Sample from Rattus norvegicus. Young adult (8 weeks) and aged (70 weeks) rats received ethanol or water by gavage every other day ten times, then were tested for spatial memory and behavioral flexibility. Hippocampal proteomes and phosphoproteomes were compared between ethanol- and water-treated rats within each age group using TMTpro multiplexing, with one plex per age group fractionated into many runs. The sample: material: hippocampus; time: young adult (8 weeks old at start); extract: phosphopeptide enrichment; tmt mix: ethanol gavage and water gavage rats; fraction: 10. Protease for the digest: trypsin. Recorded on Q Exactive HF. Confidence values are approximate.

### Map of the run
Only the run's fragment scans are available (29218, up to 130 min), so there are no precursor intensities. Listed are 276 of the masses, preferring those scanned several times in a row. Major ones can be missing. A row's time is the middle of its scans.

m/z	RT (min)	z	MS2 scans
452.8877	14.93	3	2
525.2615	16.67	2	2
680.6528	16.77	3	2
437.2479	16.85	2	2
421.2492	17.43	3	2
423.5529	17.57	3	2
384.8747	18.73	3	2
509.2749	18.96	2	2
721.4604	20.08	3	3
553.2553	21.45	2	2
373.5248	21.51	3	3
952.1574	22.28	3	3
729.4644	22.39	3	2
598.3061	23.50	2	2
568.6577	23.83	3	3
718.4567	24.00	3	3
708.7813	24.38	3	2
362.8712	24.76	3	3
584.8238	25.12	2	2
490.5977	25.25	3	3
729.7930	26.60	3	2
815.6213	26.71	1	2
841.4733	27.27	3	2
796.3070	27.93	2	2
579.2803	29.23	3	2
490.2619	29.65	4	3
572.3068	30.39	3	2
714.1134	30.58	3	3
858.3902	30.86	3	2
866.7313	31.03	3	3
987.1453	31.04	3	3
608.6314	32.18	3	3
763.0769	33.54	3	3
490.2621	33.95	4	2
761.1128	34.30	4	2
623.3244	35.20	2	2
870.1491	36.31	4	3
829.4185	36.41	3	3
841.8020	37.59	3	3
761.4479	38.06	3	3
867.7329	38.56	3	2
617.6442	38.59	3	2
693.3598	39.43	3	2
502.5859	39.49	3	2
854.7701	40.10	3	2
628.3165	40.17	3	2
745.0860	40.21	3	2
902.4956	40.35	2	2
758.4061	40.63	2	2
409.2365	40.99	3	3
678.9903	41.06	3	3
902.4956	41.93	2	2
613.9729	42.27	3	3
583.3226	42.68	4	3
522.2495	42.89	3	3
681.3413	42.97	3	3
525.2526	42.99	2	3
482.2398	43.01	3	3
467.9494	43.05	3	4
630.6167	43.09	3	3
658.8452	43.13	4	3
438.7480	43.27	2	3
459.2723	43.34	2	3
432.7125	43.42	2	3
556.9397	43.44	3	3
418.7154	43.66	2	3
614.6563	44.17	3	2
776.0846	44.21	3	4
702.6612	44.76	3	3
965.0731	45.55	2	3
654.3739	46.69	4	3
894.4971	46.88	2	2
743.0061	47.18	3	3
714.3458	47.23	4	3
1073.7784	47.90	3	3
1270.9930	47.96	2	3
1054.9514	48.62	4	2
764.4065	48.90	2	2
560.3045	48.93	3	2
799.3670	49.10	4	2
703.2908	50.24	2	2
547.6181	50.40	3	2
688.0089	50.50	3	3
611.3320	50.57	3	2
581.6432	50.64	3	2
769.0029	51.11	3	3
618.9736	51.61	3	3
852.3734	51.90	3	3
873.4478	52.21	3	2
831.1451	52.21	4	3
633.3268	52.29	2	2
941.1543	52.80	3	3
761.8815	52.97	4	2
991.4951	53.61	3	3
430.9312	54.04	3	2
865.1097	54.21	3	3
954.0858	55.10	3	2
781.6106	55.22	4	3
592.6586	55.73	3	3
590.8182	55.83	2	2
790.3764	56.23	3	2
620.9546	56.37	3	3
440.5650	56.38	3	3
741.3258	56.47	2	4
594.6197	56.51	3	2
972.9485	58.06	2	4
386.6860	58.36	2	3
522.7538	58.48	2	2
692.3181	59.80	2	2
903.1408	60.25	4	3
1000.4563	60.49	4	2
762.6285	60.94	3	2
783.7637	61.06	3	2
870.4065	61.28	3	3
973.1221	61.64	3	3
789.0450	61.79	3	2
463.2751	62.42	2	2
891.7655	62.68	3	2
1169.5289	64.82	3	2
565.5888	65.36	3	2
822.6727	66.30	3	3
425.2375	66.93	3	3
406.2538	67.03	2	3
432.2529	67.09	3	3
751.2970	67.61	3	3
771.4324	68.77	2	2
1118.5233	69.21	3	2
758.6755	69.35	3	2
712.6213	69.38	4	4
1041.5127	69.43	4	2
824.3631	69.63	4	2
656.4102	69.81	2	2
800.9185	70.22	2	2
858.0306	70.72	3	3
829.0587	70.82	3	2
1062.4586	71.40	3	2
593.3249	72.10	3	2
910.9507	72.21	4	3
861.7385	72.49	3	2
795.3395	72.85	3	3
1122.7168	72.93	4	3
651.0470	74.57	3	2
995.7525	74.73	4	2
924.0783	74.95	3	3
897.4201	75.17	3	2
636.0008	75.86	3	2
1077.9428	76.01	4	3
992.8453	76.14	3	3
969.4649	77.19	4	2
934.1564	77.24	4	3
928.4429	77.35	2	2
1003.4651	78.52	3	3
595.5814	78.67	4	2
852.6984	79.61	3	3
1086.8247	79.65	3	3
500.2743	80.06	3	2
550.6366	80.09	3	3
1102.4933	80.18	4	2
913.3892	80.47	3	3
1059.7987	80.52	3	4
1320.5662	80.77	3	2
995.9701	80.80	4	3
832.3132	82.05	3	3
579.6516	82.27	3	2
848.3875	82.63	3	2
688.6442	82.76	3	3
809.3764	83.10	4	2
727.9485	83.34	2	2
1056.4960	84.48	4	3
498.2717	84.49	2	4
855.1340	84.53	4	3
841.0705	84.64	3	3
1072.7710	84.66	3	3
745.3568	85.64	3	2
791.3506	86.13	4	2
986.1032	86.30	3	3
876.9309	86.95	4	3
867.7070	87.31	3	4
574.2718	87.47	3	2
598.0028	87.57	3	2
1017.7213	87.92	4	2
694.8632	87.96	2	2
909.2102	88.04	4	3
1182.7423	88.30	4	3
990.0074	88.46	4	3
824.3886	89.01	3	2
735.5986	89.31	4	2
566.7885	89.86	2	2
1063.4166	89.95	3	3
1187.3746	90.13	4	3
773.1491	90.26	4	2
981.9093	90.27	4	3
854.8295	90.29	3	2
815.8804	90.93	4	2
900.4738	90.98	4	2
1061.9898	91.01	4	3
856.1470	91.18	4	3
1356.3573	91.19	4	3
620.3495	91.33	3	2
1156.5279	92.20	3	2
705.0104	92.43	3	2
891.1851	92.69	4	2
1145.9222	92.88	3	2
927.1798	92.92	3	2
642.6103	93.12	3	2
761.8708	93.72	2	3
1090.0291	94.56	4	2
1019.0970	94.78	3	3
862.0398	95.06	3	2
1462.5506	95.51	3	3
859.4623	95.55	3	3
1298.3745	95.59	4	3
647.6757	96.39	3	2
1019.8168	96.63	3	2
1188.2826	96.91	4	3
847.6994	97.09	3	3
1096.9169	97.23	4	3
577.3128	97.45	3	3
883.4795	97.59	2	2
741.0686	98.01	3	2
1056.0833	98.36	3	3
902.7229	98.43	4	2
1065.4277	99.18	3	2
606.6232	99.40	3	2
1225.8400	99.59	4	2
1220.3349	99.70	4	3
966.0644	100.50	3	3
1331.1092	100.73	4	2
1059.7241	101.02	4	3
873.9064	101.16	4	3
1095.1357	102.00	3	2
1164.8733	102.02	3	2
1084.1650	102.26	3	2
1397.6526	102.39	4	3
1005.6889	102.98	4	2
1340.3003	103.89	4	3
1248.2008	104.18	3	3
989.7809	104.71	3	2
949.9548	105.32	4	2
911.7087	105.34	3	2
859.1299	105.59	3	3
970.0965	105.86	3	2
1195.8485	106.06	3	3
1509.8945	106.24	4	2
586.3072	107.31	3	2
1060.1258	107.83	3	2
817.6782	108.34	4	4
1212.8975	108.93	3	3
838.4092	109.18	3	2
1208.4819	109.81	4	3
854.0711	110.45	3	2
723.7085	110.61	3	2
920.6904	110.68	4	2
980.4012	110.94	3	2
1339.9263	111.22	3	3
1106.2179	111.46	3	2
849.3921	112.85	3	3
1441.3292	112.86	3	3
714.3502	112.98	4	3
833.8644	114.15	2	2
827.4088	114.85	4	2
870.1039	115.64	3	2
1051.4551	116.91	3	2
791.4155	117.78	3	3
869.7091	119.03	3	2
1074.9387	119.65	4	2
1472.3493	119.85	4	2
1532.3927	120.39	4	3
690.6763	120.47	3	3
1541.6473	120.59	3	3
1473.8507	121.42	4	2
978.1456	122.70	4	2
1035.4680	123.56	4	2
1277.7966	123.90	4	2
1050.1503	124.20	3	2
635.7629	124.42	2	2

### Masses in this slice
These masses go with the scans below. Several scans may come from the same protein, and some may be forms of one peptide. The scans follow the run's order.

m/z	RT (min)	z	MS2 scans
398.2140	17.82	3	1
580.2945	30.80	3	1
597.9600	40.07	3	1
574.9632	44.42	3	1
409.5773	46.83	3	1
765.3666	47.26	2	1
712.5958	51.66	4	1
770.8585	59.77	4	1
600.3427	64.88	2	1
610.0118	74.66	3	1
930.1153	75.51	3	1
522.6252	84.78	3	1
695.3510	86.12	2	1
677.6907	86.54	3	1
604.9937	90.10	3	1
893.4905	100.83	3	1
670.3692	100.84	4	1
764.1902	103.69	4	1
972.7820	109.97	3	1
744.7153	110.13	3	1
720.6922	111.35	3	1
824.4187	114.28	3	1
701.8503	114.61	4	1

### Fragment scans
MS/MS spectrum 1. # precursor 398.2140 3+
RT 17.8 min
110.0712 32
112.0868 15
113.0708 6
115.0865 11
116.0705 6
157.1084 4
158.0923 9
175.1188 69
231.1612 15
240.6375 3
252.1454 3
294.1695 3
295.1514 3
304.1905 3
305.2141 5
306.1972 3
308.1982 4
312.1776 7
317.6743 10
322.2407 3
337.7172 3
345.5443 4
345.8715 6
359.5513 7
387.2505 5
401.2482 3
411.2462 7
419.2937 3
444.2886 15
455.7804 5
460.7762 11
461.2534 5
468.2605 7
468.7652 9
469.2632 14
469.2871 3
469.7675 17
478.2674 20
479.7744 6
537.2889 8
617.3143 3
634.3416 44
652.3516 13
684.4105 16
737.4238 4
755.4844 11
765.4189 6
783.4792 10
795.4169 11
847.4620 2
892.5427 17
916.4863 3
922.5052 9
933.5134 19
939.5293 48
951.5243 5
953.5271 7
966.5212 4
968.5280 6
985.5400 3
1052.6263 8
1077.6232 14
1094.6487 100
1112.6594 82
Peaks accounted for: 175.1188 [y1] | 312.1776 [y2] | 411.2462 [y3] | 231.1612 [b1 2+] | 308.1982 [b3 2+] | 157.1084 [y1-H2O] | 158.0923 [y1-NH3] | 294.1695 [y2-H2O] | 295.1514 [y2-NH3] | 240.6375 [y4-H3PO4 2+] | 537.2889 [y5-H3PO4] | 634.3416 [y6-H3PO4] | 317.6743 [y6-H3PO4 2+] | 684.4105 [b4-H3PO4] | 783.4792 [b5-H3PO4] | 460.7762 [b6-H3PO4 2+] | 110.0712 [H immonium] | 112.0868 [R-NH3 immonium] | 305.2141 [intact tag]
Sequence: (+304.21)-RPGS(+79.97)VHR
Confidence in the match: 99%

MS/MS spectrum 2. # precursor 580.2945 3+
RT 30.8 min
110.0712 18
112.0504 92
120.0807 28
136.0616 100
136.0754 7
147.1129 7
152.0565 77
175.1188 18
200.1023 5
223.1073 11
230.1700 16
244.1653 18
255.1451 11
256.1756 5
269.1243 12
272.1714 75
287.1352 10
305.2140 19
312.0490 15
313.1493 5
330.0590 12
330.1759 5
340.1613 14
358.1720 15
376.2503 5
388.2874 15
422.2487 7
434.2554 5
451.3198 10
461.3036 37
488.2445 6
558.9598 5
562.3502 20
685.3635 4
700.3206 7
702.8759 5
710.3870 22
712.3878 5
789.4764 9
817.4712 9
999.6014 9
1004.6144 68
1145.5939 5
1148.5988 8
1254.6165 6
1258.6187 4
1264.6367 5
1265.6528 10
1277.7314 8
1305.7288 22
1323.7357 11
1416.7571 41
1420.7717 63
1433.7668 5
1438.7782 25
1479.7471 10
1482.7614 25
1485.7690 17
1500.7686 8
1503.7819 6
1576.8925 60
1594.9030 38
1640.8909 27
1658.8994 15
Peaks accounted for: 175.1188 [y1] | 272.1714 [y2] | 488.2445 [y4] | 376.2503 [b1] | 255.1451 [y2-NH3] | 1265.6528 [y8-H3PO4] | 685.3635 [b7-H3PO4 2+] | 1500.7686 [b8-CH4SO] | 558.9598 [precursor-CH4SO 3+] | 305.2140 [intact tag]
Sequence: (+304.21)-AK(+304.21)S(+79.97)EM(+15.99)SEPR
Confidence in the match: 80%
Could also be: (+304.21)-AK(+304.21)SEM(+15.99)S(+79.97)EPR, probability 10%
Positional isomers that this scan does not fully resolve.

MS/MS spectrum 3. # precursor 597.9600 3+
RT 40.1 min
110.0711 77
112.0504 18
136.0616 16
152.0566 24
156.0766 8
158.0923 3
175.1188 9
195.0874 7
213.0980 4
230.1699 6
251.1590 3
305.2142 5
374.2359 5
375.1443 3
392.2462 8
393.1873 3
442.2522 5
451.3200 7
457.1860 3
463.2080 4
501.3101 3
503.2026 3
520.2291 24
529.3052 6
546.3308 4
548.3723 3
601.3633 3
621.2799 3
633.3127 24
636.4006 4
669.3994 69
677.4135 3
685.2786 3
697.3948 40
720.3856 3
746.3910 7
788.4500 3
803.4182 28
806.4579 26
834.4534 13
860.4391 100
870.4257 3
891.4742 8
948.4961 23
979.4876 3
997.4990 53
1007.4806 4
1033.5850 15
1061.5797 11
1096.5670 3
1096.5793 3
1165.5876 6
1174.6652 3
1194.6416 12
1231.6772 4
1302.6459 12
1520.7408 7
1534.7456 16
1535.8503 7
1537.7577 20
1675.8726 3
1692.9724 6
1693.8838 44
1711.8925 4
Peaks accounted for: 175.1188 [y1] | 463.2080 [y4] | 520.2291 [y5] | 633.3127 [y6] | 746.3910 [y7] | 803.4182 [y8] | 860.4391 [y9] | 997.4990 [y10] | 1096.5670 [y11] | 392.2462 [b1] | 529.3052 [b2] | 158.0923 [y1-NH3] | 375.1443 [y3-NH3] | 503.2026 [y5-NH3] | 1165.5876 [y12-H3PO4] | 1302.6459 [y13-H3PO4] | 697.3948 [b4-H3PO4] | 834.4534 [b5-H3PO4] | 891.4742 [b6-H3PO4] | 948.4961 [b7-H3PO4] | 1061.5797 [b8-H3PO4] | 1174.6652 [b9-H3PO4] | 1231.6772 [b10-H3PO4] | 501.3101 [a2] | 195.0874 [internal HG] | 110.0711 [H immonium] | 305.2142 [intact tag]
Sequence: (+304.21)-SHS(+79.97)VHGGLLGAGC(+57.02)R
Confidence in the match: 99%

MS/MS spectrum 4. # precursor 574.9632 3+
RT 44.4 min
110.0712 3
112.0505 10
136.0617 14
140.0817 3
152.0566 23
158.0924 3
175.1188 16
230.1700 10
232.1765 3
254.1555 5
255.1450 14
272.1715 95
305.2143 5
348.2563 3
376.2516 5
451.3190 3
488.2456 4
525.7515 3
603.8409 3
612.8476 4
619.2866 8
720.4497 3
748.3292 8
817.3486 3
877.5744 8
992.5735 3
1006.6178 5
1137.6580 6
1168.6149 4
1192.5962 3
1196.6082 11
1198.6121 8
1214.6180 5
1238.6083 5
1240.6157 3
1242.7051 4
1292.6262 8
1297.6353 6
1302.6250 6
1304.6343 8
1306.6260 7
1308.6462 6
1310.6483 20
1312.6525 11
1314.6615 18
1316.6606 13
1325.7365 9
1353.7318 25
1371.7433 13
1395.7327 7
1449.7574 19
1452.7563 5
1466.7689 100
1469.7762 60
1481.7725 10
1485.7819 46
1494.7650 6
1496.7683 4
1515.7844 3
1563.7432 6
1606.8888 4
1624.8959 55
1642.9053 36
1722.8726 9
Peaks accounted for: 175.1188 [y1] | 272.1715 [y2] | 488.2456 [y4] | 619.2866 [y5] | 748.3292 [y6] | 376.2516 [b1] | 158.0924 [y1-NH3] | 255.1450 [y2-NH3] | 817.3486 [y7-H3PO4] | 877.5744 [b3-H3PO4] | 1006.6178 [b4-H3PO4] | 1137.6580 [b5-H3PO4] | 612.8476 [b6-H3PO4 2+] | 1353.7318 [b7-H3PO4] | 348.2563 [a1] | 1722.8726 [precursor] | 305.2143 [intact tag]
Sequence: (+304.21)-AK(+304.21)S(+79.97)EMSEPR
Confidence in the match: 99%

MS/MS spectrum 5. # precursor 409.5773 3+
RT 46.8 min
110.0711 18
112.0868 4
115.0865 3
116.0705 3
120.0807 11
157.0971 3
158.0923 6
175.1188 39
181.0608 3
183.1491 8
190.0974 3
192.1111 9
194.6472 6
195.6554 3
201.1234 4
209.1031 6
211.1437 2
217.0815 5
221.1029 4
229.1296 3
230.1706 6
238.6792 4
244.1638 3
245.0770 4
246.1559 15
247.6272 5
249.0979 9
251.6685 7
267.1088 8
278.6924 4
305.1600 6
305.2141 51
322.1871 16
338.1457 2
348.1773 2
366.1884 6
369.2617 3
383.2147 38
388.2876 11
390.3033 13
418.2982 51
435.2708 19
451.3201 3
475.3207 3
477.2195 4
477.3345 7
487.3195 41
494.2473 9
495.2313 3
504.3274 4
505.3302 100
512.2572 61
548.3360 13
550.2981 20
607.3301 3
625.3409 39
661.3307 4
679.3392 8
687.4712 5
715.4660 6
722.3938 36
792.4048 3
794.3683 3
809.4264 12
Peaks accounted for: 175.1188 [y1] | 246.1559 [y2] | 383.2147 [y3] | 192.1111 [y3 2+] | 512.2572 [y4] | 625.3409 [y5] | 722.3938 [y6] | 809.4264 [y7] | 418.2982 [b1] | 505.3302 [b2] | 715.4660 [b4] | 158.0923 [y1-NH3] | 229.1296 [y2-NH3] | 366.1884 [y3-NH3] | 494.2473 [y4-H2O] | 495.2313 [y4-NH3] | 247.6272 [y4-H2O 2+] | 607.3301 [y5-H2O] | 792.4048 [y7-NH3] | 487.3195 [b2-H2O] | 390.3033 [a1] | 477.3345 [a2] | 687.4712 [a4] | 183.1491 [internal PL-CO] | 209.1031 [internal HA] | 211.1437 [internal PL] | 249.0979 [internal EH-H2O] | 267.1088 [internal EH] | 338.1457 [internal EHA] | 110.0711 [H immonium] | 112.0868 [R-NH3 immonium] | 305.2141 [intact tag]
Sequence: (+304.21)-LSPLEHAR
Confidence in the match: 99%

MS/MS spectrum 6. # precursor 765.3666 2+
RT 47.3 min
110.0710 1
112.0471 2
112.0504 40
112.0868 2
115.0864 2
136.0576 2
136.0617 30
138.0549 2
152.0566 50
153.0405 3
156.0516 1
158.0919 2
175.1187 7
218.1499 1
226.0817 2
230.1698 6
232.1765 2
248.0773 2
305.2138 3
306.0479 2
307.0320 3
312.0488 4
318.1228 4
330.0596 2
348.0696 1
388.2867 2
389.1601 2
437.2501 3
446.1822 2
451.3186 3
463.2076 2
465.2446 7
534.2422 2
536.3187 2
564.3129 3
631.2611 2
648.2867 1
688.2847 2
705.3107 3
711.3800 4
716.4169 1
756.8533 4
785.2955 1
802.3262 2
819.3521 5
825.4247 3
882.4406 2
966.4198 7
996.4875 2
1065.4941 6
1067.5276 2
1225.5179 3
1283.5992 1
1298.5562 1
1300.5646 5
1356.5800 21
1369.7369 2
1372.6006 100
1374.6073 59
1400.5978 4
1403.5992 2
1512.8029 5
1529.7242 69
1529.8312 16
Peaks accounted for: 175.1187 [y1] | 463.2076 [y4] | 534.2422 [y5] | 648.2867 [y6] | 705.3107 [y7] | 819.3521 [y8] | 966.4198 [y9] | 1065.4941 [y10] | 465.2446 [b1] | 564.3129 [b2] | 711.3800 [b3] | 825.4247 [b4] | 882.4406 [b5] | 996.4875 [b6] | 1067.5276 [b7] | 158.0919 [y1-NH3] | 318.1228 [y2-NH3] | 389.1601 [y3-NH3] | 446.1822 [y4-NH3] | 631.2611 [y6-NH3] | 688.2847 [y7-NH3] | 802.3262 [y8-NH3] | 437.2501 [a1] | 536.3187 [a2] | 756.8533 [precursor-NH3 2+] | 1529.7242 [precursor] | 112.0868 [R-NH3 immonium] | 305.2138 [intact tag]
Sequence: (+304.21)-C(+57.02)VFNGNAGAC(+57.02)R
Confidence in the match: 90%

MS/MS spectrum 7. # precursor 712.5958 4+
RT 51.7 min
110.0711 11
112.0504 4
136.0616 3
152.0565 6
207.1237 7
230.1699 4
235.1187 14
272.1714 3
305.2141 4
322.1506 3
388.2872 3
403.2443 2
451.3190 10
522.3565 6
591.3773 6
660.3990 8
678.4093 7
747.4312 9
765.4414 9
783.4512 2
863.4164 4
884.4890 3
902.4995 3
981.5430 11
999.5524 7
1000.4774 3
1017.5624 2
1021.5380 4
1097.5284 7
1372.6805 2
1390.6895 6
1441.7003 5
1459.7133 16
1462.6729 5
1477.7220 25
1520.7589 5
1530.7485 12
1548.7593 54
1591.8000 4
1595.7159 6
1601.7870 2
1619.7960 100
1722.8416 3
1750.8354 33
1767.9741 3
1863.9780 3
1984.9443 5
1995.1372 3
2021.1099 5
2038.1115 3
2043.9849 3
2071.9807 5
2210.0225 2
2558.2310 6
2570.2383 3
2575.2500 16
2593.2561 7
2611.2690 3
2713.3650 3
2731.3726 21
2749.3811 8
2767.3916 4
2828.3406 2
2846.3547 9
Peaks accounted for: 451.3190 [y1] | 522.3565 [y2] | 863.4164 [y5] | 1000.4774 [y6] | 1097.5284 [y7] | 1390.6895 [b10] | 1477.7220 [b11] | 1548.7593 [b12] | 1619.7960 [b13] | 1750.8354 [b14] | 1984.9443 [b16] | 2071.9807 [b17] | 591.3773 [y3-H3PO4] | 678.4093 [y4-H3PO4] | 765.4414 [y5-H3PO4] | 902.4995 [y6-H3PO4] | 999.5524 [y7-H3PO4] | 1372.6805 [b10-H2O] | 1459.7133 [b11-H2O] | 1530.7485 [b12-H2O] | 1601.7870 [b13-H2O] | 1520.7589 [a12] | 1591.8000 [a13] | 1722.8416 [a14] | 2043.9849 [a17] | 207.1237 [internal PH-CO] | 235.1187 [internal PH] | 322.1506 [internal PHS] | 110.0711 [H immonium] | 305.2141 [intact tag]
Sequence: (+304.21)-YRPGYSSSSTSAAMPHSSS(+79.97)AK(+304.21)
Confidence in the match: 80%
Could also be: (+304.21)-YRPGYSSSSTSAAMPHSS(+79.97)SAK(+304.21), probability 15%
Positional isomers that this scan does not fully resolve.

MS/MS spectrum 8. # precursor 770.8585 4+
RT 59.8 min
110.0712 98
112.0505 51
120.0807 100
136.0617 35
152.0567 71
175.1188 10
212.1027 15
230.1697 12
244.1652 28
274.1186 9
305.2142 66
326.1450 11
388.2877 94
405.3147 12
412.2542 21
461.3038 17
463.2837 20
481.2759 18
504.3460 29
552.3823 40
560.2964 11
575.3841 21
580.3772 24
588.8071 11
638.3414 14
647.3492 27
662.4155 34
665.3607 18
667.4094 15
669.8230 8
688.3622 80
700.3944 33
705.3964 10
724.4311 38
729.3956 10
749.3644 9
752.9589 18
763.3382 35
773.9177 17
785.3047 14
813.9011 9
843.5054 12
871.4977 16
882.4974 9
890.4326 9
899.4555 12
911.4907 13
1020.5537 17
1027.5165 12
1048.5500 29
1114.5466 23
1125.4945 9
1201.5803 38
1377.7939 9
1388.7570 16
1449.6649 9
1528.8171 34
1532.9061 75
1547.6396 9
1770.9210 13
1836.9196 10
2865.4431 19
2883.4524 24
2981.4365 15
Peaks accounted for: 175.1188 [y1] | 688.3622 [y6] | 1125.4945 [y10] | 463.2837 [b2] | 899.4555 [y8-H3PO4] | 1027.5165 [y10-H3PO4] | 1114.5466 [y11-H3PO4] | 1201.5803 [y12-H3PO4] | 669.8230 [y13-H3PO4 2+] | 1836.9196 [y19-H3PO4] | 700.3944 [b5-H3PO4] | 911.4907 [b7-H3PO4] | 1048.5500 [b8-H3PO4] | 560.2964 [b9-H3PO4 2+] | 588.8071 [b10-H3PO4 2+] | 638.3414 [b11-H3PO4 2+] | 1388.7570 [b12-H3PO4] | 773.9177 [b14-H3PO4 2+] | 813.9011 [b14-H2O 2+] | 1770.9210 [b16-H3PO4] | 110.0712 [H immonium] | 305.2142 [intact tag]
Sequence: (+304.21)-SAPAS(+79.97)PNHAGVLSAHSSGAQT(+79.97)PESLSR
Confidence in the match: 99%

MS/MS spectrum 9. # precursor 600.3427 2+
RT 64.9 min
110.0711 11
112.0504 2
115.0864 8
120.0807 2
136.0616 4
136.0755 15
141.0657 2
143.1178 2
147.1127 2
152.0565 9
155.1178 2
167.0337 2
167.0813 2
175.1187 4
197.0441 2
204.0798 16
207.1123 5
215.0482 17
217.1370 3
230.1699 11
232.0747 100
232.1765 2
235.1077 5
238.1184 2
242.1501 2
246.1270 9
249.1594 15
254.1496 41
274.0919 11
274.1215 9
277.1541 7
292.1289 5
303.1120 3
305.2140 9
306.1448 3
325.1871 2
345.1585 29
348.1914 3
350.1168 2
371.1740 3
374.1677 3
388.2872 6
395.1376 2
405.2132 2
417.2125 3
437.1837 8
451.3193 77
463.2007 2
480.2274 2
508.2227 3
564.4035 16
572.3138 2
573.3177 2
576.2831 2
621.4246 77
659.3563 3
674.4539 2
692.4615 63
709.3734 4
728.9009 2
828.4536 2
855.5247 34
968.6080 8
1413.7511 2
Peaks accounted for: 451.3193 [y1] | 564.4035 [y2] | 621.4246 [y3] | 692.4615 [y4] | 855.5247 [y5] | 968.6080 [y6] | 232.0747 [b2] | 345.1585 [b3] | 508.2227 [b4] | 674.4539 [y4-H2O] | 204.0798 [a2] | 480.2274 [a4] | 207.1123 [internal YA-CO] | 235.1077 [internal YA] | 242.1501 [internal AGI] | 246.1270 [internal C(+57.02)L-CO] | 249.1594 [internal LY-CO] | 274.1215 [internal C(+57.02)L] | 277.1541 [internal LY] | 292.1289 [internal YAG] | 348.1914 [internal LYA] | 405.2132 [internal LYAG] | 437.1837 [internal C(+57.02)LY] | 136.0755 [Y immonium] | 305.2140 [intact tag]
Sequence: AC(+57.02)LYAGIK(+304.21)
Confidence in the match: 99%

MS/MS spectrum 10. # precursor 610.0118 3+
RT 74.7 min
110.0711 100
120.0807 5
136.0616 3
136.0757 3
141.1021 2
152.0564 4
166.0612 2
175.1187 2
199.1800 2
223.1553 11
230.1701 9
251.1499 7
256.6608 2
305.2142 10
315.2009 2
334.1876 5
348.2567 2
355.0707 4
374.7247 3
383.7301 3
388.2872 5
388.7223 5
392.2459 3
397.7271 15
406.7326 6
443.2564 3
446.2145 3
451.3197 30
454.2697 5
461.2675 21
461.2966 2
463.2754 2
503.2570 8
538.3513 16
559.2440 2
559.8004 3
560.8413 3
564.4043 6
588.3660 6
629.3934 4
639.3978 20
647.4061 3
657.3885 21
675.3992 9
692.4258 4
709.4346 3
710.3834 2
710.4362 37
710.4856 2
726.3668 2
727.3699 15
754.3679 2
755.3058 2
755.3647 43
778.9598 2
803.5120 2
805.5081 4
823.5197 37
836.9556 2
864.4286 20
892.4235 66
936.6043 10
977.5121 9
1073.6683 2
Peaks accounted for: 451.3197 [y1] | 538.3513 [y2] | 639.3978 [y3] | 710.4362 [y4] | 823.5197 [y5] | 936.6043 [y6] | 1073.6683 [y7] | 392.2459 [b1] | 559.2440 [b2] | 755.3647 [b4] | 892.4235 [b5] | 503.2570 [b6 2+] | 559.8004 [b7 2+] | 692.4258 [y4-H2O] | 805.5081 [y5-H2O] | 710.3834 [y10-NH3 2+] | 461.2675 [b2-H3PO4] | 657.3885 [b4-H3PO4] | 397.7271 [b5-H3PO4 2+] | 454.2697 [b6-H3PO4 2+] | 727.3699 [a4] | 864.4286 [a5] | 223.1553 [internal HI-CO] | 251.1499 [internal HI] | 334.1876 [internal PVH] | 110.0711 [H immonium] | 305.2142 [intact tag]
Sequence: (+304.21)-SS(+79.97)PVHIIATSK(+304.21)
Confidence in the match: 98%

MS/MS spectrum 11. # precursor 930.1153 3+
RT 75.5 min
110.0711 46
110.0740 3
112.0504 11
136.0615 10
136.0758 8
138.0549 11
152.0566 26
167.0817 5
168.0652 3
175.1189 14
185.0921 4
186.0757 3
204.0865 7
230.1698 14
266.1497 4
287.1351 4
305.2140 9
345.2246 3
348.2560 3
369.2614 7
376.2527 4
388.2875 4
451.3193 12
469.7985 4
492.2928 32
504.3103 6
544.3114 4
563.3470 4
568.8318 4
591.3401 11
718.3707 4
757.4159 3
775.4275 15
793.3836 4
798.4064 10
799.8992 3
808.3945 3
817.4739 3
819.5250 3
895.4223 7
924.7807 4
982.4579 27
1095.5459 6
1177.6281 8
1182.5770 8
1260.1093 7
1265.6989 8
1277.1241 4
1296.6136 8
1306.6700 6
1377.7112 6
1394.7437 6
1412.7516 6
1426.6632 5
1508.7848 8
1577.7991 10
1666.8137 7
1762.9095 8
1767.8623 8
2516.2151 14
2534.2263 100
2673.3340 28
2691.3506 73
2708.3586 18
Peaks accounted for: 175.1189 [y1] | 345.2246 [y3] | 492.2928 [y4] | 808.3945 [y7] | 895.4223 [y8] | 982.4579 [y9] | 1095.5459 [y10] | 1182.5770 [y11] | 1296.6136 [y12] | 369.2614 [b1 2+] | 469.7985 [b3 2+] | 504.3103 [b4-H3PO4 2+] | 568.8318 [b5-H3PO4 2+] | 1265.6989 [b6-H3PO4] | 1394.7437 [b7-H3PO4] | 1508.7848 [b8-H3PO4] | 798.4064 [b9-H3PO4 2+] | 305.2140 [intact tag]
Sequence: (+304.21)-K(+304.21)SNS(+79.97)EEENSISSNSDFGLR
Confidence in the match: 95%

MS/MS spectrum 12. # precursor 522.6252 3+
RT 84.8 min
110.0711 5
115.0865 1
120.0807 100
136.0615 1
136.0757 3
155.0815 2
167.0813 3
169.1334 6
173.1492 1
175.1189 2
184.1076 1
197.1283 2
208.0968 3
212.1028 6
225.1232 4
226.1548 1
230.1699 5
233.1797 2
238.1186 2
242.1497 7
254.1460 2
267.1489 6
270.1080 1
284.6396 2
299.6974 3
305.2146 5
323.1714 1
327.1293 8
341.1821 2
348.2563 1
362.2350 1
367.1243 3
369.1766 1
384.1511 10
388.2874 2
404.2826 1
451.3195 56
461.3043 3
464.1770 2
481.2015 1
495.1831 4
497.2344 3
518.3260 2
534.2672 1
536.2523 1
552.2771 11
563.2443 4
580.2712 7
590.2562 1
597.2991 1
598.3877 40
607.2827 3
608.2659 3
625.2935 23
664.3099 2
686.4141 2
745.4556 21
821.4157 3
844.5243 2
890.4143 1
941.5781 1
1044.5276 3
Peaks accounted for: 451.3195 [y1] | 598.3877 [y2] | 299.6974 [y2 2+] | 745.4556 [y3] | 844.5243 [y4] | 941.5781 [y5] | 242.1497 [b2] | 625.2935 [b6] | 821.4157 [b8] | 225.1232 [b2-NH3] | 607.2827 [b6-H2O] | 608.2659 [b6-NH3] | 597.2991 [a6] | 155.0815 [internal GP] | 169.1334 [internal PV-CO] | 184.1076 [internal PN-CO] | 197.1283 [internal PV] | 212.1028 [internal PN] | 270.1080 [internal DGP] | 327.1293 [internal PND] | 369.1766 [internal DGPV] | 384.1511 [internal PNDG] | 481.2015 [internal PNDGP] | 580.2712 [internal PNDGPV] | 120.0807 [F immonium] | 305.2146 [intact tag]
Sequence: IQPNDGPVFFK(+304.21)
Confidence in the match: 99%

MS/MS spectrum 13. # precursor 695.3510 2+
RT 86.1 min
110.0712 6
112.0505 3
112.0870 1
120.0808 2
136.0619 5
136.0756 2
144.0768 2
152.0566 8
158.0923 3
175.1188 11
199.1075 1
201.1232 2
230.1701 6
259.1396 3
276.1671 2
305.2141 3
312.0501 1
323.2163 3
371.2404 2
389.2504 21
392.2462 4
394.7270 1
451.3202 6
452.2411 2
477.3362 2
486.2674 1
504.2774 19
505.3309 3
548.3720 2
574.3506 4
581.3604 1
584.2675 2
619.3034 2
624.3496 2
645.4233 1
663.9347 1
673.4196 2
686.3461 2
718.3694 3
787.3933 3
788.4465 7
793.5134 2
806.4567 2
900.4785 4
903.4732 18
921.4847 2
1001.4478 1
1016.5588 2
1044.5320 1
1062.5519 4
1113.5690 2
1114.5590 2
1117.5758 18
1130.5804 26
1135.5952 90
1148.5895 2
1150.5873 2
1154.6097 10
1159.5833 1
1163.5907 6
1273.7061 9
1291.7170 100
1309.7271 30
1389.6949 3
Peaks accounted for: 175.1188 [y1] | 276.1671 [y2] | 389.2504 [y3] | 504.2774 [y4] | 619.3034 [y5] | 718.3694 [y6] | 392.2462 [b1] | 505.3309 [b2] | 1001.4478 [b6] | 158.0923 [y1-NH3] | 259.1396 [y2-NH3] | 371.2404 [y3-H2O] | 486.2674 [y4-H2O] | 787.3933 [y7-H3PO4] | 900.4785 [y8-H3PO4] | 574.3506 [b3-H3PO4] | 673.4196 [b4-H3PO4] | 788.4465 [b5-H3PO4] | 903.4732 [b6-H3PO4] | 1016.5588 [b7-H3PO4] | 477.3362 [a2] | 686.3461 [precursor-H2O 2+] | 1389.6949 [precursor] | 112.0870 [R-NH3 immonium] | 305.2141 [intact tag]
Sequence: (+304.21)-SIS(+79.97)VDDLTR
Confidence in the match: 99%

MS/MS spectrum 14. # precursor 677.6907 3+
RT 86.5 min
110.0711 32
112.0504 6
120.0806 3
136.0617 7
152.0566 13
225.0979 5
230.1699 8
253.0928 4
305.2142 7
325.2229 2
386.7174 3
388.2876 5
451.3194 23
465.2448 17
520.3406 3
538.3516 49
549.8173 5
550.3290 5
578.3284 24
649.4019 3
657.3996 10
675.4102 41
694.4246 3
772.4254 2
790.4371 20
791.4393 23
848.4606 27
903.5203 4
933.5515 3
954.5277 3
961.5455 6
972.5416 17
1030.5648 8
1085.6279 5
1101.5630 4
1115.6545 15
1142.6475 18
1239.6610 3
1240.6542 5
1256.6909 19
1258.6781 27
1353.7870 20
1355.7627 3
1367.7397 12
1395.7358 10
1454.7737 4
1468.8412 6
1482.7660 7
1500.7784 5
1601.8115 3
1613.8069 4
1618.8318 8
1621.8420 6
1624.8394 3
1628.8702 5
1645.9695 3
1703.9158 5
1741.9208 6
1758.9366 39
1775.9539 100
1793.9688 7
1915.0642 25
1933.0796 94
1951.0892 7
Peaks accounted for: 451.3194 [y1] | 538.3516 [y2] | 675.4102 [y3] | 790.4371 [y4] | 903.5203 [y5] | 465.2448 [b1] | 578.3284 [b2] | 791.4393 [b4] | 848.4606 [b5] | 961.5455 [b6] | 520.3406 [y2-H2O] | 657.3996 [y3-H2O] | 772.4254 [y4-H2O] | 386.7174 [y4-H2O 2+] | 972.5416 [y6-H3PO4] | 1085.6279 [y7-H3PO4] | 1142.6475 [y8-H3PO4] | 1256.6909 [y9-H3PO4] | 1355.7627 [y10-H3PO4] | 1468.8412 [y11-H3PO4] | 1030.5648 [b7-H3PO4] | 1258.6781 [b9-H3PO4] | 1395.7358 [b10-H3PO4] | 1482.7660 [b11-H3PO4] | 550.3290 [a2] | 649.4019 [a3] | 933.5515 [a6] | 225.0979 [internal HS] | 253.0928 [internal DH] | 110.0711 [H immonium] | 305.2142 [intact tag]
Sequence: (+304.21)-C(+57.02)LVNGLS(+79.97)LDHSK(+304.21)
Confidence in the match: 99%

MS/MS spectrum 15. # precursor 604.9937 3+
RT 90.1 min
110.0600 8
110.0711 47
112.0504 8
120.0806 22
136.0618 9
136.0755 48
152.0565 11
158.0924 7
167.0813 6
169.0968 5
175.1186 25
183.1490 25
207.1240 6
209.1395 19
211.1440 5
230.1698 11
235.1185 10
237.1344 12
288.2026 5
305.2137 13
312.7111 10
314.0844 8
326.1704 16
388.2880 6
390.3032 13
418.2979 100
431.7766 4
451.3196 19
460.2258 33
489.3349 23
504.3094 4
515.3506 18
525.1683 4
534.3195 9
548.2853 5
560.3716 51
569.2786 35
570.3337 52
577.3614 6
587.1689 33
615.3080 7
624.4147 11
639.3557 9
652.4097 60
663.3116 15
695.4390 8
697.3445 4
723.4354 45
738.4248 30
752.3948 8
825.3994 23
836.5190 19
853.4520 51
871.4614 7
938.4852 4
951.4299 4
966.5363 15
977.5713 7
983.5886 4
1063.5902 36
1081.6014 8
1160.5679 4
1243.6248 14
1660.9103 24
Peaks accounted for: 175.1186 [y1] | 288.2026 [y2] | 570.3337 [y5] | 951.4299 [y8] | 418.2979 [b1] | 515.3506 [b2] | 652.4097 [b3] | 431.7766 [b5 2+] | 977.5713 [b6] | 158.0924 [y1-NH3] | 639.3557 [y6-H3PO4] | 738.4248 [y7-H3PO4] | 853.4520 [y8-H3PO4] | 966.5363 [y9-H3PO4] | 1063.5902 [y10-H3PO4] | 390.3032 [a1] | 624.4147 [a3] | 183.1490 [internal PL-CO] | 207.1240 [internal PH-CO] | 211.1440 [internal PL] | 235.1185 [internal PH] | 326.1704 [internal PLD] | 110.0711 [H immonium] | 305.2137 [intact tag]
Sequence: (+304.21)-LPHPLDVS(+79.97)PGQIR
Confidence in the match: 99%

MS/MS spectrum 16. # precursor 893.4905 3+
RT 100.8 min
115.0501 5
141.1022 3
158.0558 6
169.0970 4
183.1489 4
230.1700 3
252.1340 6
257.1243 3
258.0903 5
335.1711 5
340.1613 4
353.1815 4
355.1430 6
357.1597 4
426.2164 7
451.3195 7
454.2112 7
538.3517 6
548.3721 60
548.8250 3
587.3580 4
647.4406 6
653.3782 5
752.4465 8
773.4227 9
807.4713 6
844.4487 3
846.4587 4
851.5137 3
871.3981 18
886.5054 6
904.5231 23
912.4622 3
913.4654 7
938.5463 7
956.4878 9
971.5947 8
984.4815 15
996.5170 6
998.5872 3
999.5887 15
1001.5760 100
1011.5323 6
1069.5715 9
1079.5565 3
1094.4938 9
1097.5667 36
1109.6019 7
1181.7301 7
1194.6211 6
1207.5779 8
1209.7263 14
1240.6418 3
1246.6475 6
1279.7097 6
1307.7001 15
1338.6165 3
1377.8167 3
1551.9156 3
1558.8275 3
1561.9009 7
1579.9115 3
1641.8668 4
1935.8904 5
Peaks accounted for: 451.3195 [y1] | 548.3721 [y2] | 647.4406 [y3] | 807.4713 [y4] | 904.5231 [y5] | 1001.5760 [y6] | 871.3981 [b5] | 984.4815 [b6] | 1097.5667 [b7] | 1194.6211 [b8] | 1307.7001 [b9] | 587.3580 [b3-H3PO4] | 773.4227 [b5-H3PO4] | 886.5054 [b6-H3PO4] | 999.5887 [b7-H3PO4] | 1079.5565 [b7-H2O] | 548.8250 [b8-H3PO4 2+] | 1209.7263 [b9-H3PO4] | 1377.8167 [b11-H3PO4] | 1558.8275 [b12-H2O] | 1579.9115 [b13-H3PO4] | 956.4878 [a6] | 1069.5715 [a7] | 1279.7097 [a9] | 141.1022 [internal PA-CO] | 169.0970 [internal PA] | 258.0903 [internal PC(+57.02)] | 355.1430 [internal PPC(+57.02)] | 357.1597 [internal PC(+57.02)V] | 454.2112 [internal PPC(+57.02)V]
Sequence: (+304.21)-RGS(+79.97)ADIIPLPATTPPC(+57.02)VPK(+304.21)
Confidence in the match: 99%

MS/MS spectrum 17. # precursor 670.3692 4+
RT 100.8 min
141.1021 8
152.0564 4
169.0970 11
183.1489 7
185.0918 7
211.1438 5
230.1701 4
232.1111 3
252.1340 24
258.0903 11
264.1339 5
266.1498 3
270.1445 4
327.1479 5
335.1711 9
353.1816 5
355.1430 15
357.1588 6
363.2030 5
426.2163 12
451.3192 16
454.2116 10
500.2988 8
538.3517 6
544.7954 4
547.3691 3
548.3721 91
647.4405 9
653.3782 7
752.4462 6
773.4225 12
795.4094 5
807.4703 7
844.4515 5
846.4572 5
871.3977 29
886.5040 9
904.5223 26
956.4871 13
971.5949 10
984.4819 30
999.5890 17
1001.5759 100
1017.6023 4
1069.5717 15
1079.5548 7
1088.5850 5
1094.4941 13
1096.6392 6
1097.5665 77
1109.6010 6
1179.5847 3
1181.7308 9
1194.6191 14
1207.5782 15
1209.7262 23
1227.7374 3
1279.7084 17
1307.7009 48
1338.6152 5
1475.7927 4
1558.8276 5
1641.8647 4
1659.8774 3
The same neutral mass as scan 16, at another charge and at about the same time. Recurring here: that scan's b8, b9, y1, y2, y3, y4, y5 and y6.
Peaks accounted for: 451.3192 [y1] | 548.3721 [y2] | 647.4405 [y3] | 807.4703 [y4] | 904.5223 [y5] | 1001.5759 [y6] | 871.3977 [b5] | 984.4819 [b6] | 1097.5665 [b7] | 1194.6191 [b8] | 1307.7009 [b9] | 1475.7927 [b11] | 773.4225 [b5-H3PO4] | 886.5040 [b6-H3PO4] | 999.5890 [b7-H3PO4] | 1079.5548 [b7-H2O] | 500.2988 [b7-H3PO4 2+] | 1096.6392 [b8-H3PO4] | 1209.7262 [b9-H3PO4] | 1558.8276 [b12-H2O] | 1659.8774 [b13-H2O] | 956.4871 [a6] | 1069.5717 [a7] | 1279.7084 [a9] | 141.1021 [internal PA-CO] | 169.0970 [internal PA] | 183.1489 [internal IP-CO] | 211.1438 [internal IP] | 252.1340 [internal PAT-H2O] | 258.0903 [internal PC(+57.02)] | 270.1445 [internal PAT] | 355.1430 [internal PPC(+57.02)] | 357.1588 [internal PC(+57.02)V] | 454.2116 [internal PPC(+57.02)V]
Sequence: (+304.21)-RGS(+79.97)ADIIPLPATTPPC(+57.02)VPK(+304.21)
Confidence in the match: 99%

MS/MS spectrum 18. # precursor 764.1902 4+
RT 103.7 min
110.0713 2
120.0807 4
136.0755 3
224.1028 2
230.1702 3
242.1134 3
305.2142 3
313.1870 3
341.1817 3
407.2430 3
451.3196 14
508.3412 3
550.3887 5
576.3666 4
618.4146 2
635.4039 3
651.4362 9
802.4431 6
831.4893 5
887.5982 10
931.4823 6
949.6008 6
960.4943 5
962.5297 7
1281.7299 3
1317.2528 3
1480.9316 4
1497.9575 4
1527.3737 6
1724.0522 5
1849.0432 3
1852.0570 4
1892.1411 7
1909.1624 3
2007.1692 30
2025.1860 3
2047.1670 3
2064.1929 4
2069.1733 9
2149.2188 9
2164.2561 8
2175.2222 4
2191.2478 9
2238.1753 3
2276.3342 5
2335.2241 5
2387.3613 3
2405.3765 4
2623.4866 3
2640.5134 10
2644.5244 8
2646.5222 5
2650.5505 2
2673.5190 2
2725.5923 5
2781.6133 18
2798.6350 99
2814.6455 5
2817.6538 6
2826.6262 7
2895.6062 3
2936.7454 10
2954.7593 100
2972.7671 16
Peaks accounted for: 451.3196 [y1] | 550.3887 [y2] | 651.4362 [y3] | 949.6008 [y6] | 618.4146 [b3] | 887.5982 [b5] | 1497.9575 [b10] | 1724.0522 [b12] | 2069.1733 [y16-H3PO4] | 1480.9316 [b10-NH3] | 1892.1411 [b14-H3PO4] | 2007.1692 [b15-H3PO4] | 2064.1929 [b16-H3PO4] | 1527.3737 [precursor 2+] | 120.0807 [F immonium] | 305.2142 [intact tag]
Sequence: (+304.21)-TIVIRPPFLRPEVS(+79.97)DGQITVK(+304.21)
Confidence in the match: 99%

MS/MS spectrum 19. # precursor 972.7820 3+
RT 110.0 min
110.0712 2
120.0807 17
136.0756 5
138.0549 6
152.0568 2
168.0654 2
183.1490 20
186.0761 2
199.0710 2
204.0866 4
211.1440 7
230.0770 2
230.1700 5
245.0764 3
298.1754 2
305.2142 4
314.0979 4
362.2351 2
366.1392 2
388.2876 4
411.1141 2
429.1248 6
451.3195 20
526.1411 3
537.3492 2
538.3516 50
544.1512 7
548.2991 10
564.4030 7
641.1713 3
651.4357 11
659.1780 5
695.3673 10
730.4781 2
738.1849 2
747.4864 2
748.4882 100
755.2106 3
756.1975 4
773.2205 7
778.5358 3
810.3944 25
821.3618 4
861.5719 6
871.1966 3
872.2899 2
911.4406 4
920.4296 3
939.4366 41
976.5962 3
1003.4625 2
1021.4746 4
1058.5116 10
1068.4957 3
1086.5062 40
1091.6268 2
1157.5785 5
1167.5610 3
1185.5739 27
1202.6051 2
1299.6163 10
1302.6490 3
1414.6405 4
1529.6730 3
Peaks accounted for: 451.3195 [y1] | 538.3516 [y2] | 651.4357 [y3] | 748.4882 [y4] | 861.5719 [y5] | 976.5962 [y6] | 1091.6268 [y7] | 362.2351 [b1] | 548.2991 [b3] | 695.3673 [b4] | 810.3944 [b5] | 939.4366 [b6] | 1086.5062 [b7] | 1185.5739 [b8] | 1299.6163 [b9] | 1414.6405 [b10] | 1529.6730 [b11] | 730.4781 [y4-H2O] | 1068.4957 [b7-H2O] | 1167.5610 [b8-H2O] | 911.4406 [a6] | 1058.5116 [a7] | 1157.5785 [a8] | 183.1490 [internal LP-CO] | 211.1440 [internal LP] | 230.0770 [internal ND] | 245.0764 [internal DE] | 298.1754 [internal PIS] | 120.0807 [F immonium] | 305.2142 [intact tag]
Sequence: (+304.21)-GGEFDEFVNDDT(+79.97)DDDLPISK(+304.21)
Confidence in the match: 99%

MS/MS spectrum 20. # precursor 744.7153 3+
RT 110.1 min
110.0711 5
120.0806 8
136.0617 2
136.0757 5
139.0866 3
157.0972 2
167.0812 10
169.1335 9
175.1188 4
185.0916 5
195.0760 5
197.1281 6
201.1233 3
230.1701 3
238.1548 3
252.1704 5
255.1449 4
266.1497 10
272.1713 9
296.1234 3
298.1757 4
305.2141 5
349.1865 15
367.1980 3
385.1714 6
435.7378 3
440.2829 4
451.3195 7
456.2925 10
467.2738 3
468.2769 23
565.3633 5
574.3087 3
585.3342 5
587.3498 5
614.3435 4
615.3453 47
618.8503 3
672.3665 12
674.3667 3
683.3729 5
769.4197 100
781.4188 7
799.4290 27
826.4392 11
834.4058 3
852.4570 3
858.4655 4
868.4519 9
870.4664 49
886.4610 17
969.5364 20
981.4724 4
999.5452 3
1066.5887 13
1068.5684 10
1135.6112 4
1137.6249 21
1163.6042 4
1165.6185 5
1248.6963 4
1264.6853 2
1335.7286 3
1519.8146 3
Peaks accounted for: 175.1188 [y1] | 272.1713 [y2] | 456.2925 [y4] | 585.3342 [y5] | 672.3665 [y6] | 769.4197 [y7] | 870.4664 [y8] | 435.7378 [y8 2+] | 969.5364 [y9] | 1066.5887 [y10] | 468.2769 [b1] | 615.3453 [b2] | 799.4290 [b4] | 886.4610 [b5] | 999.5452 [b6] | 255.1449 [y2-NH3] | 852.4570 [y8-H2O] | 1135.6112 [y11-H3PO4] | 1248.6963 [y12-H3PO4] | 1335.7286 [y13-H3PO4] | 1519.8146 [y15-H3PO4] | 781.4188 [b4-H2O] | 868.4519 [b5-H2O] | 1068.5684 [b7-H3PO4] | 1165.6185 [b8-H3PO4] | 1264.6853 [b9-H3PO4] | 440.2829 [a1] | 587.3498 [a2] | 858.4655 [a5] | 157.0972 [internal PS-CO] | 167.0812 [internal PS-H2O] | 169.1335 [internal PV-CO] | 185.0916 [internal PS] | 197.1281 [internal PV] | 201.1233 [internal SL] | 298.1757 [internal PVT] | 385.1714 [internal PSEA] | 120.0806 [F immonium] | 136.0757 [Y immonium] | 305.2141 [intact tag]
Sequence: (+304.21)-YFPSSLS(+79.97)PVTPSEALPR
Confidence in the match: 99%

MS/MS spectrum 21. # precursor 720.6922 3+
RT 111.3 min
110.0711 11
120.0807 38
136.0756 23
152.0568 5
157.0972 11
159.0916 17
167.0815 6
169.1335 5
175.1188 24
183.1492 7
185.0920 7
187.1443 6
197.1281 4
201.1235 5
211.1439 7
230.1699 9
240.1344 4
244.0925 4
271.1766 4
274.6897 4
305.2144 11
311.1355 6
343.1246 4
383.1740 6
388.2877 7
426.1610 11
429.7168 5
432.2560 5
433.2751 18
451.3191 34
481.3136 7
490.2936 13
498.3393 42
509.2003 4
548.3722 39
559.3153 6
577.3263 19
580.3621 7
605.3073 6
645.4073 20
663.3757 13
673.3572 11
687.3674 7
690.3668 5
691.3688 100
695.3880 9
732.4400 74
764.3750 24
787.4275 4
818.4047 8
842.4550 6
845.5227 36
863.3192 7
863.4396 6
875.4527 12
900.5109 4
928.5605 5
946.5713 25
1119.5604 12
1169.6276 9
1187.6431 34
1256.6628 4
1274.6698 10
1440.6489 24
Peaks accounted for: 175.1188 [y1] | 498.3393 [y4] | 645.4073 [y5] | 732.4400 [y6] | 845.5227 [y7] | 946.5713 [y8] | 433.2751 [b1] | 490.2936 [b2] | 577.3263 [b3] | 691.3688 [b4] | 875.4527 [b6] | 271.1766 [y2-NH3] | 481.3136 [y4-NH3] | 928.5605 [y8-H2O] | 1187.6431 [y11-H3PO4] | 1274.6698 [y12-H3PO4] | 559.3153 [b3-H2O] | 673.3572 [b4-H2O] | 663.3757 [a4] | 157.0972 [internal PS-CO] | 167.0815 [internal PS-H2O] | 183.1492 [internal PL-CO] | 185.0920 [internal PS] | 201.1235 [internal LS] | 211.1439 [internal PL] | 120.0807 [F immonium] | 305.2144 [intact tag]
Sequence: (+304.21)-QGSNPSGS(+79.97)DTLSFPLLR
Confidence in the match: 90%

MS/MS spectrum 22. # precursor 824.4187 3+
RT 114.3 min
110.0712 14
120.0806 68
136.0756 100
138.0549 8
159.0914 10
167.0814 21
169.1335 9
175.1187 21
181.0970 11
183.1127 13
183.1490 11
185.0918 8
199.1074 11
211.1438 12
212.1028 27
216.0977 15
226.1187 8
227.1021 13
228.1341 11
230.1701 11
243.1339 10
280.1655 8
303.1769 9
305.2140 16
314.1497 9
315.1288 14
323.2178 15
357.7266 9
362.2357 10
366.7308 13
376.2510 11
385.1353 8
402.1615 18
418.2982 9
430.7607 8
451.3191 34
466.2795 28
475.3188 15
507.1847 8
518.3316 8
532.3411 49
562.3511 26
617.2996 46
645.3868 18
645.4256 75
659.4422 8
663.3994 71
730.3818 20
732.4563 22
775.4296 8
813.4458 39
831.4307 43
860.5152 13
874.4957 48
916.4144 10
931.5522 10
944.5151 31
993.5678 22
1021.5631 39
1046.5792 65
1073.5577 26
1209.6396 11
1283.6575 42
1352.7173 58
Peaks accounted for: 175.1187 [y1] | 303.1769 [y2] | 617.2996 [y5] | 730.3818 [y6] | 831.4307 [y7] | 944.5151 [y8] | 1073.5577 [y9] | 362.2357 [b1] | 475.3188 [b2] | 562.3511 [b3] | 663.3994 [b4] | 874.4957 [b6] | 1021.5631 [b7] | 1352.7173 [y12-H3PO4] | 645.3868 [b4-H2O] | 993.5678 [a7] | 315.1288 [internal GQE] | 507.1847 [internal PS(+79.97)LE] | 120.0806 [F immonium] | 305.2140 [intact tag]
Sequence: (+304.21)-GLSTPNFPS(+79.97)LELTLGQEQR
Confidence in the match: 99%

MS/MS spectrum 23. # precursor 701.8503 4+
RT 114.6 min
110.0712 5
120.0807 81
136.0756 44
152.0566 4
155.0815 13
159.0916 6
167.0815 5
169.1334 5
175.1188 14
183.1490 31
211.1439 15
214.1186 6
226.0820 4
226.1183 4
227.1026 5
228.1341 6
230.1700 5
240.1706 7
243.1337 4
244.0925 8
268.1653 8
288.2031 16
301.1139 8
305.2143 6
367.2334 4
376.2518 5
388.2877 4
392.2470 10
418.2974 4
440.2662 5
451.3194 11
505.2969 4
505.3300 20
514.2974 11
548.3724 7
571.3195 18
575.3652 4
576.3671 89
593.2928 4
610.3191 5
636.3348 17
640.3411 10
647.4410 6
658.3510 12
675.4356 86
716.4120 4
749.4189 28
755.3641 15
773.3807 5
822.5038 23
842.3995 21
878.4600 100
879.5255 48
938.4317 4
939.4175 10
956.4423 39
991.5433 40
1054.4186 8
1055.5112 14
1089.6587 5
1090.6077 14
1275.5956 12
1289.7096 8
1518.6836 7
Peaks accounted for: 175.1188 [y1] | 288.2031 [y2] | 514.2974 [y4] | 571.3195 [y5] | 658.3510 [y6] | 773.3807 [y7] | 1054.4186 [y9] | 392.2470 [b1] | 505.3300 [b2] | 576.3671 [b3] | 675.4356 [b4] | 822.5038 [b5] | 879.5255 [b6] | 1089.6587 [b8] | 640.3411 [y6-H2O] | 755.3641 [y7-H2O] | 842.3995 [y8-H3PO4] | 956.4423 [y9-H3PO4] | 1055.5112 [y10-H3PO4] | 1275.5956 [y12-H3PO4] | 1518.6836 [y14-H3PO4] | 548.3724 [a3] | 647.4410 [a4] | 155.0815 [internal GP] | 183.1490 [internal PI-CO] | 211.1439 [internal PI] | 214.1186 [internal VN] | 226.0820 [internal NE-H2O] | 227.1026 [internal PE] | 243.1337 [internal EL] | 244.0925 [internal NE] | 268.1653 [internal GPI] | 301.1139 [internal NEG] | 367.2334 [internal GPIV] | 610.3191 [internal PIVNEG] | 120.0807 [F immonium] | 136.0756 [Y immonium] | 305.2143 [intact tag]
Sequence: (+304.21)-SIAVFGPIVNEGYVNS(+79.97)DSGPELR
Confidence in the match: 90%
Could also be: (+304.21)-SIAVFGPIVNEGYVNSDS(+79.97)GPELR, probability 10%
Positional isomers that this scan does not fully resolve.

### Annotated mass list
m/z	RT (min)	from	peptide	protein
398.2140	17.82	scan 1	(+304.21)-RPGS(+79.97)VHR	Chrm1
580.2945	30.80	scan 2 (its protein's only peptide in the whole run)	(+304.21)-AK(+304.21)S(+79.97)EM(+15.99)SEPR (site uncertain)	Mcf2l (rests on one peptide)
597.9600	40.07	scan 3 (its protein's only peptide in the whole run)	(+304.21)-SHS(+79.97)VHGGLLGAGC(+57.02)R	Lrfn4 (rests on one peptide)
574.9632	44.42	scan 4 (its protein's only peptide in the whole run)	(+304.21)-AK(+304.21)S(+79.97)EMSEPR	Mcf2l (rests on one peptide)
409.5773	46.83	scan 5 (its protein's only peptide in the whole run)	(+304.21)-LSPLEHAR	Arhgap44 (rests on one peptide)
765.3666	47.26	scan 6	(+304.21)-C(+57.02)VFNGNAGAC(+57.02)R	Syngr3
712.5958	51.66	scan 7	(+304.21)-YRPGYSSSSTSAAMPHSSS(+79.97)AK(+304.21) (site uncertain)	Zdhhc5
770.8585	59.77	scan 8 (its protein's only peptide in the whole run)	(+304.21)-SAPAS(+79.97)PNHAGVLSAHSSGAQT(+79.97)PESLSR	Fn3krp (rests on one peptide)
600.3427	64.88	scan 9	AC(+57.02)LYAGIK(+304.21)	Glul
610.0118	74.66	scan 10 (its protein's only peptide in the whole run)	(+304.21)-SS(+79.97)PVHIIATSK(+304.21)	Hbp1 (rests on one peptide)
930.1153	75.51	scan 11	(+304.21)-K(+304.21)SNS(+79.97)EEENSISSNSDFGLR	Samd9l
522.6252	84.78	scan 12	IQPNDGPVFFK(+304.21)	Cnrip1
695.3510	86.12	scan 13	(+304.21)-SIS(+79.97)VDDLTR	Samd9l
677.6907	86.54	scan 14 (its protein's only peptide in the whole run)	(+304.21)-C(+57.02)LVNGLS(+79.97)LDHSK(+304.21)	Apbb1 (rests on one peptide)
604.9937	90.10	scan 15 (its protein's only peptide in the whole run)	(+304.21)-LPHPLDVS(+79.97)PGQIR	Ptpn13 (rests on one peptide)
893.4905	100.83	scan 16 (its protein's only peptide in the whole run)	(+304.21)-RGS(+79.97)ADIIPLPATTPPC(+57.02)VPK(+304.21)	Sh3pxd2a (rests on one peptide)
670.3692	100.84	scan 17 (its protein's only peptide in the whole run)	(+304.21)-RGS(+79.97)ADIIPLPATTPPC(+57.02)VPK(+304.21)	Sh3pxd2a (rests on one peptide)
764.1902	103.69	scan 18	(+304.21)-TIVIRPPFLRPEVS(+79.97)DGQITVK(+304.21)	Zdhhc5
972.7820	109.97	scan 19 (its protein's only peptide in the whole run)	(+304.21)-GGEFDEFVNDDT(+79.97)DDDLPISK(+304.21)	Ctr9 (rests on one peptide)
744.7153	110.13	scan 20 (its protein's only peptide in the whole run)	(+304.21)-YFPSSLS(+79.97)PVTPSEALPR	Cxxc1 (rests on one peptide)
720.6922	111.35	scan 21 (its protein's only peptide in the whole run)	(+304.21)-QGSNPSGS(+79.97)DTLSFPLLR	Ankib1 (rests on one peptide)
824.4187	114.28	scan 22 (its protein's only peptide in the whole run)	(+304.21)-GLSTPNFPS(+79.97)LELTLGQEQR	Jcad (rests on one peptide)
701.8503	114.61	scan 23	(+304.21)-SIAVFGPIVNEGYVNS(+79.97)DSGPELR (site uncertain)	Syngr3

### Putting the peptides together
- Scans 6 and 23: 2 peptides of Synaptogyrin 3 (Syngr3, D4ABK1). These scans cover residues 126-159 of its 319 residues.
- Scans 7 and 18: 2 peptides of Palmitoyltransferase ZDHHC5 (Zdhhc5, Q2THW7). These scans cover residues 261-281 and 354-374 of its 715 residues.
- Scans 11 and 13: 2 peptides of Sterile alpha motif domain containing 9 like (Samd9l, A0A8I6AKY8). These scans cover residues 102-120 and 1133-1141 of its 1574 residues.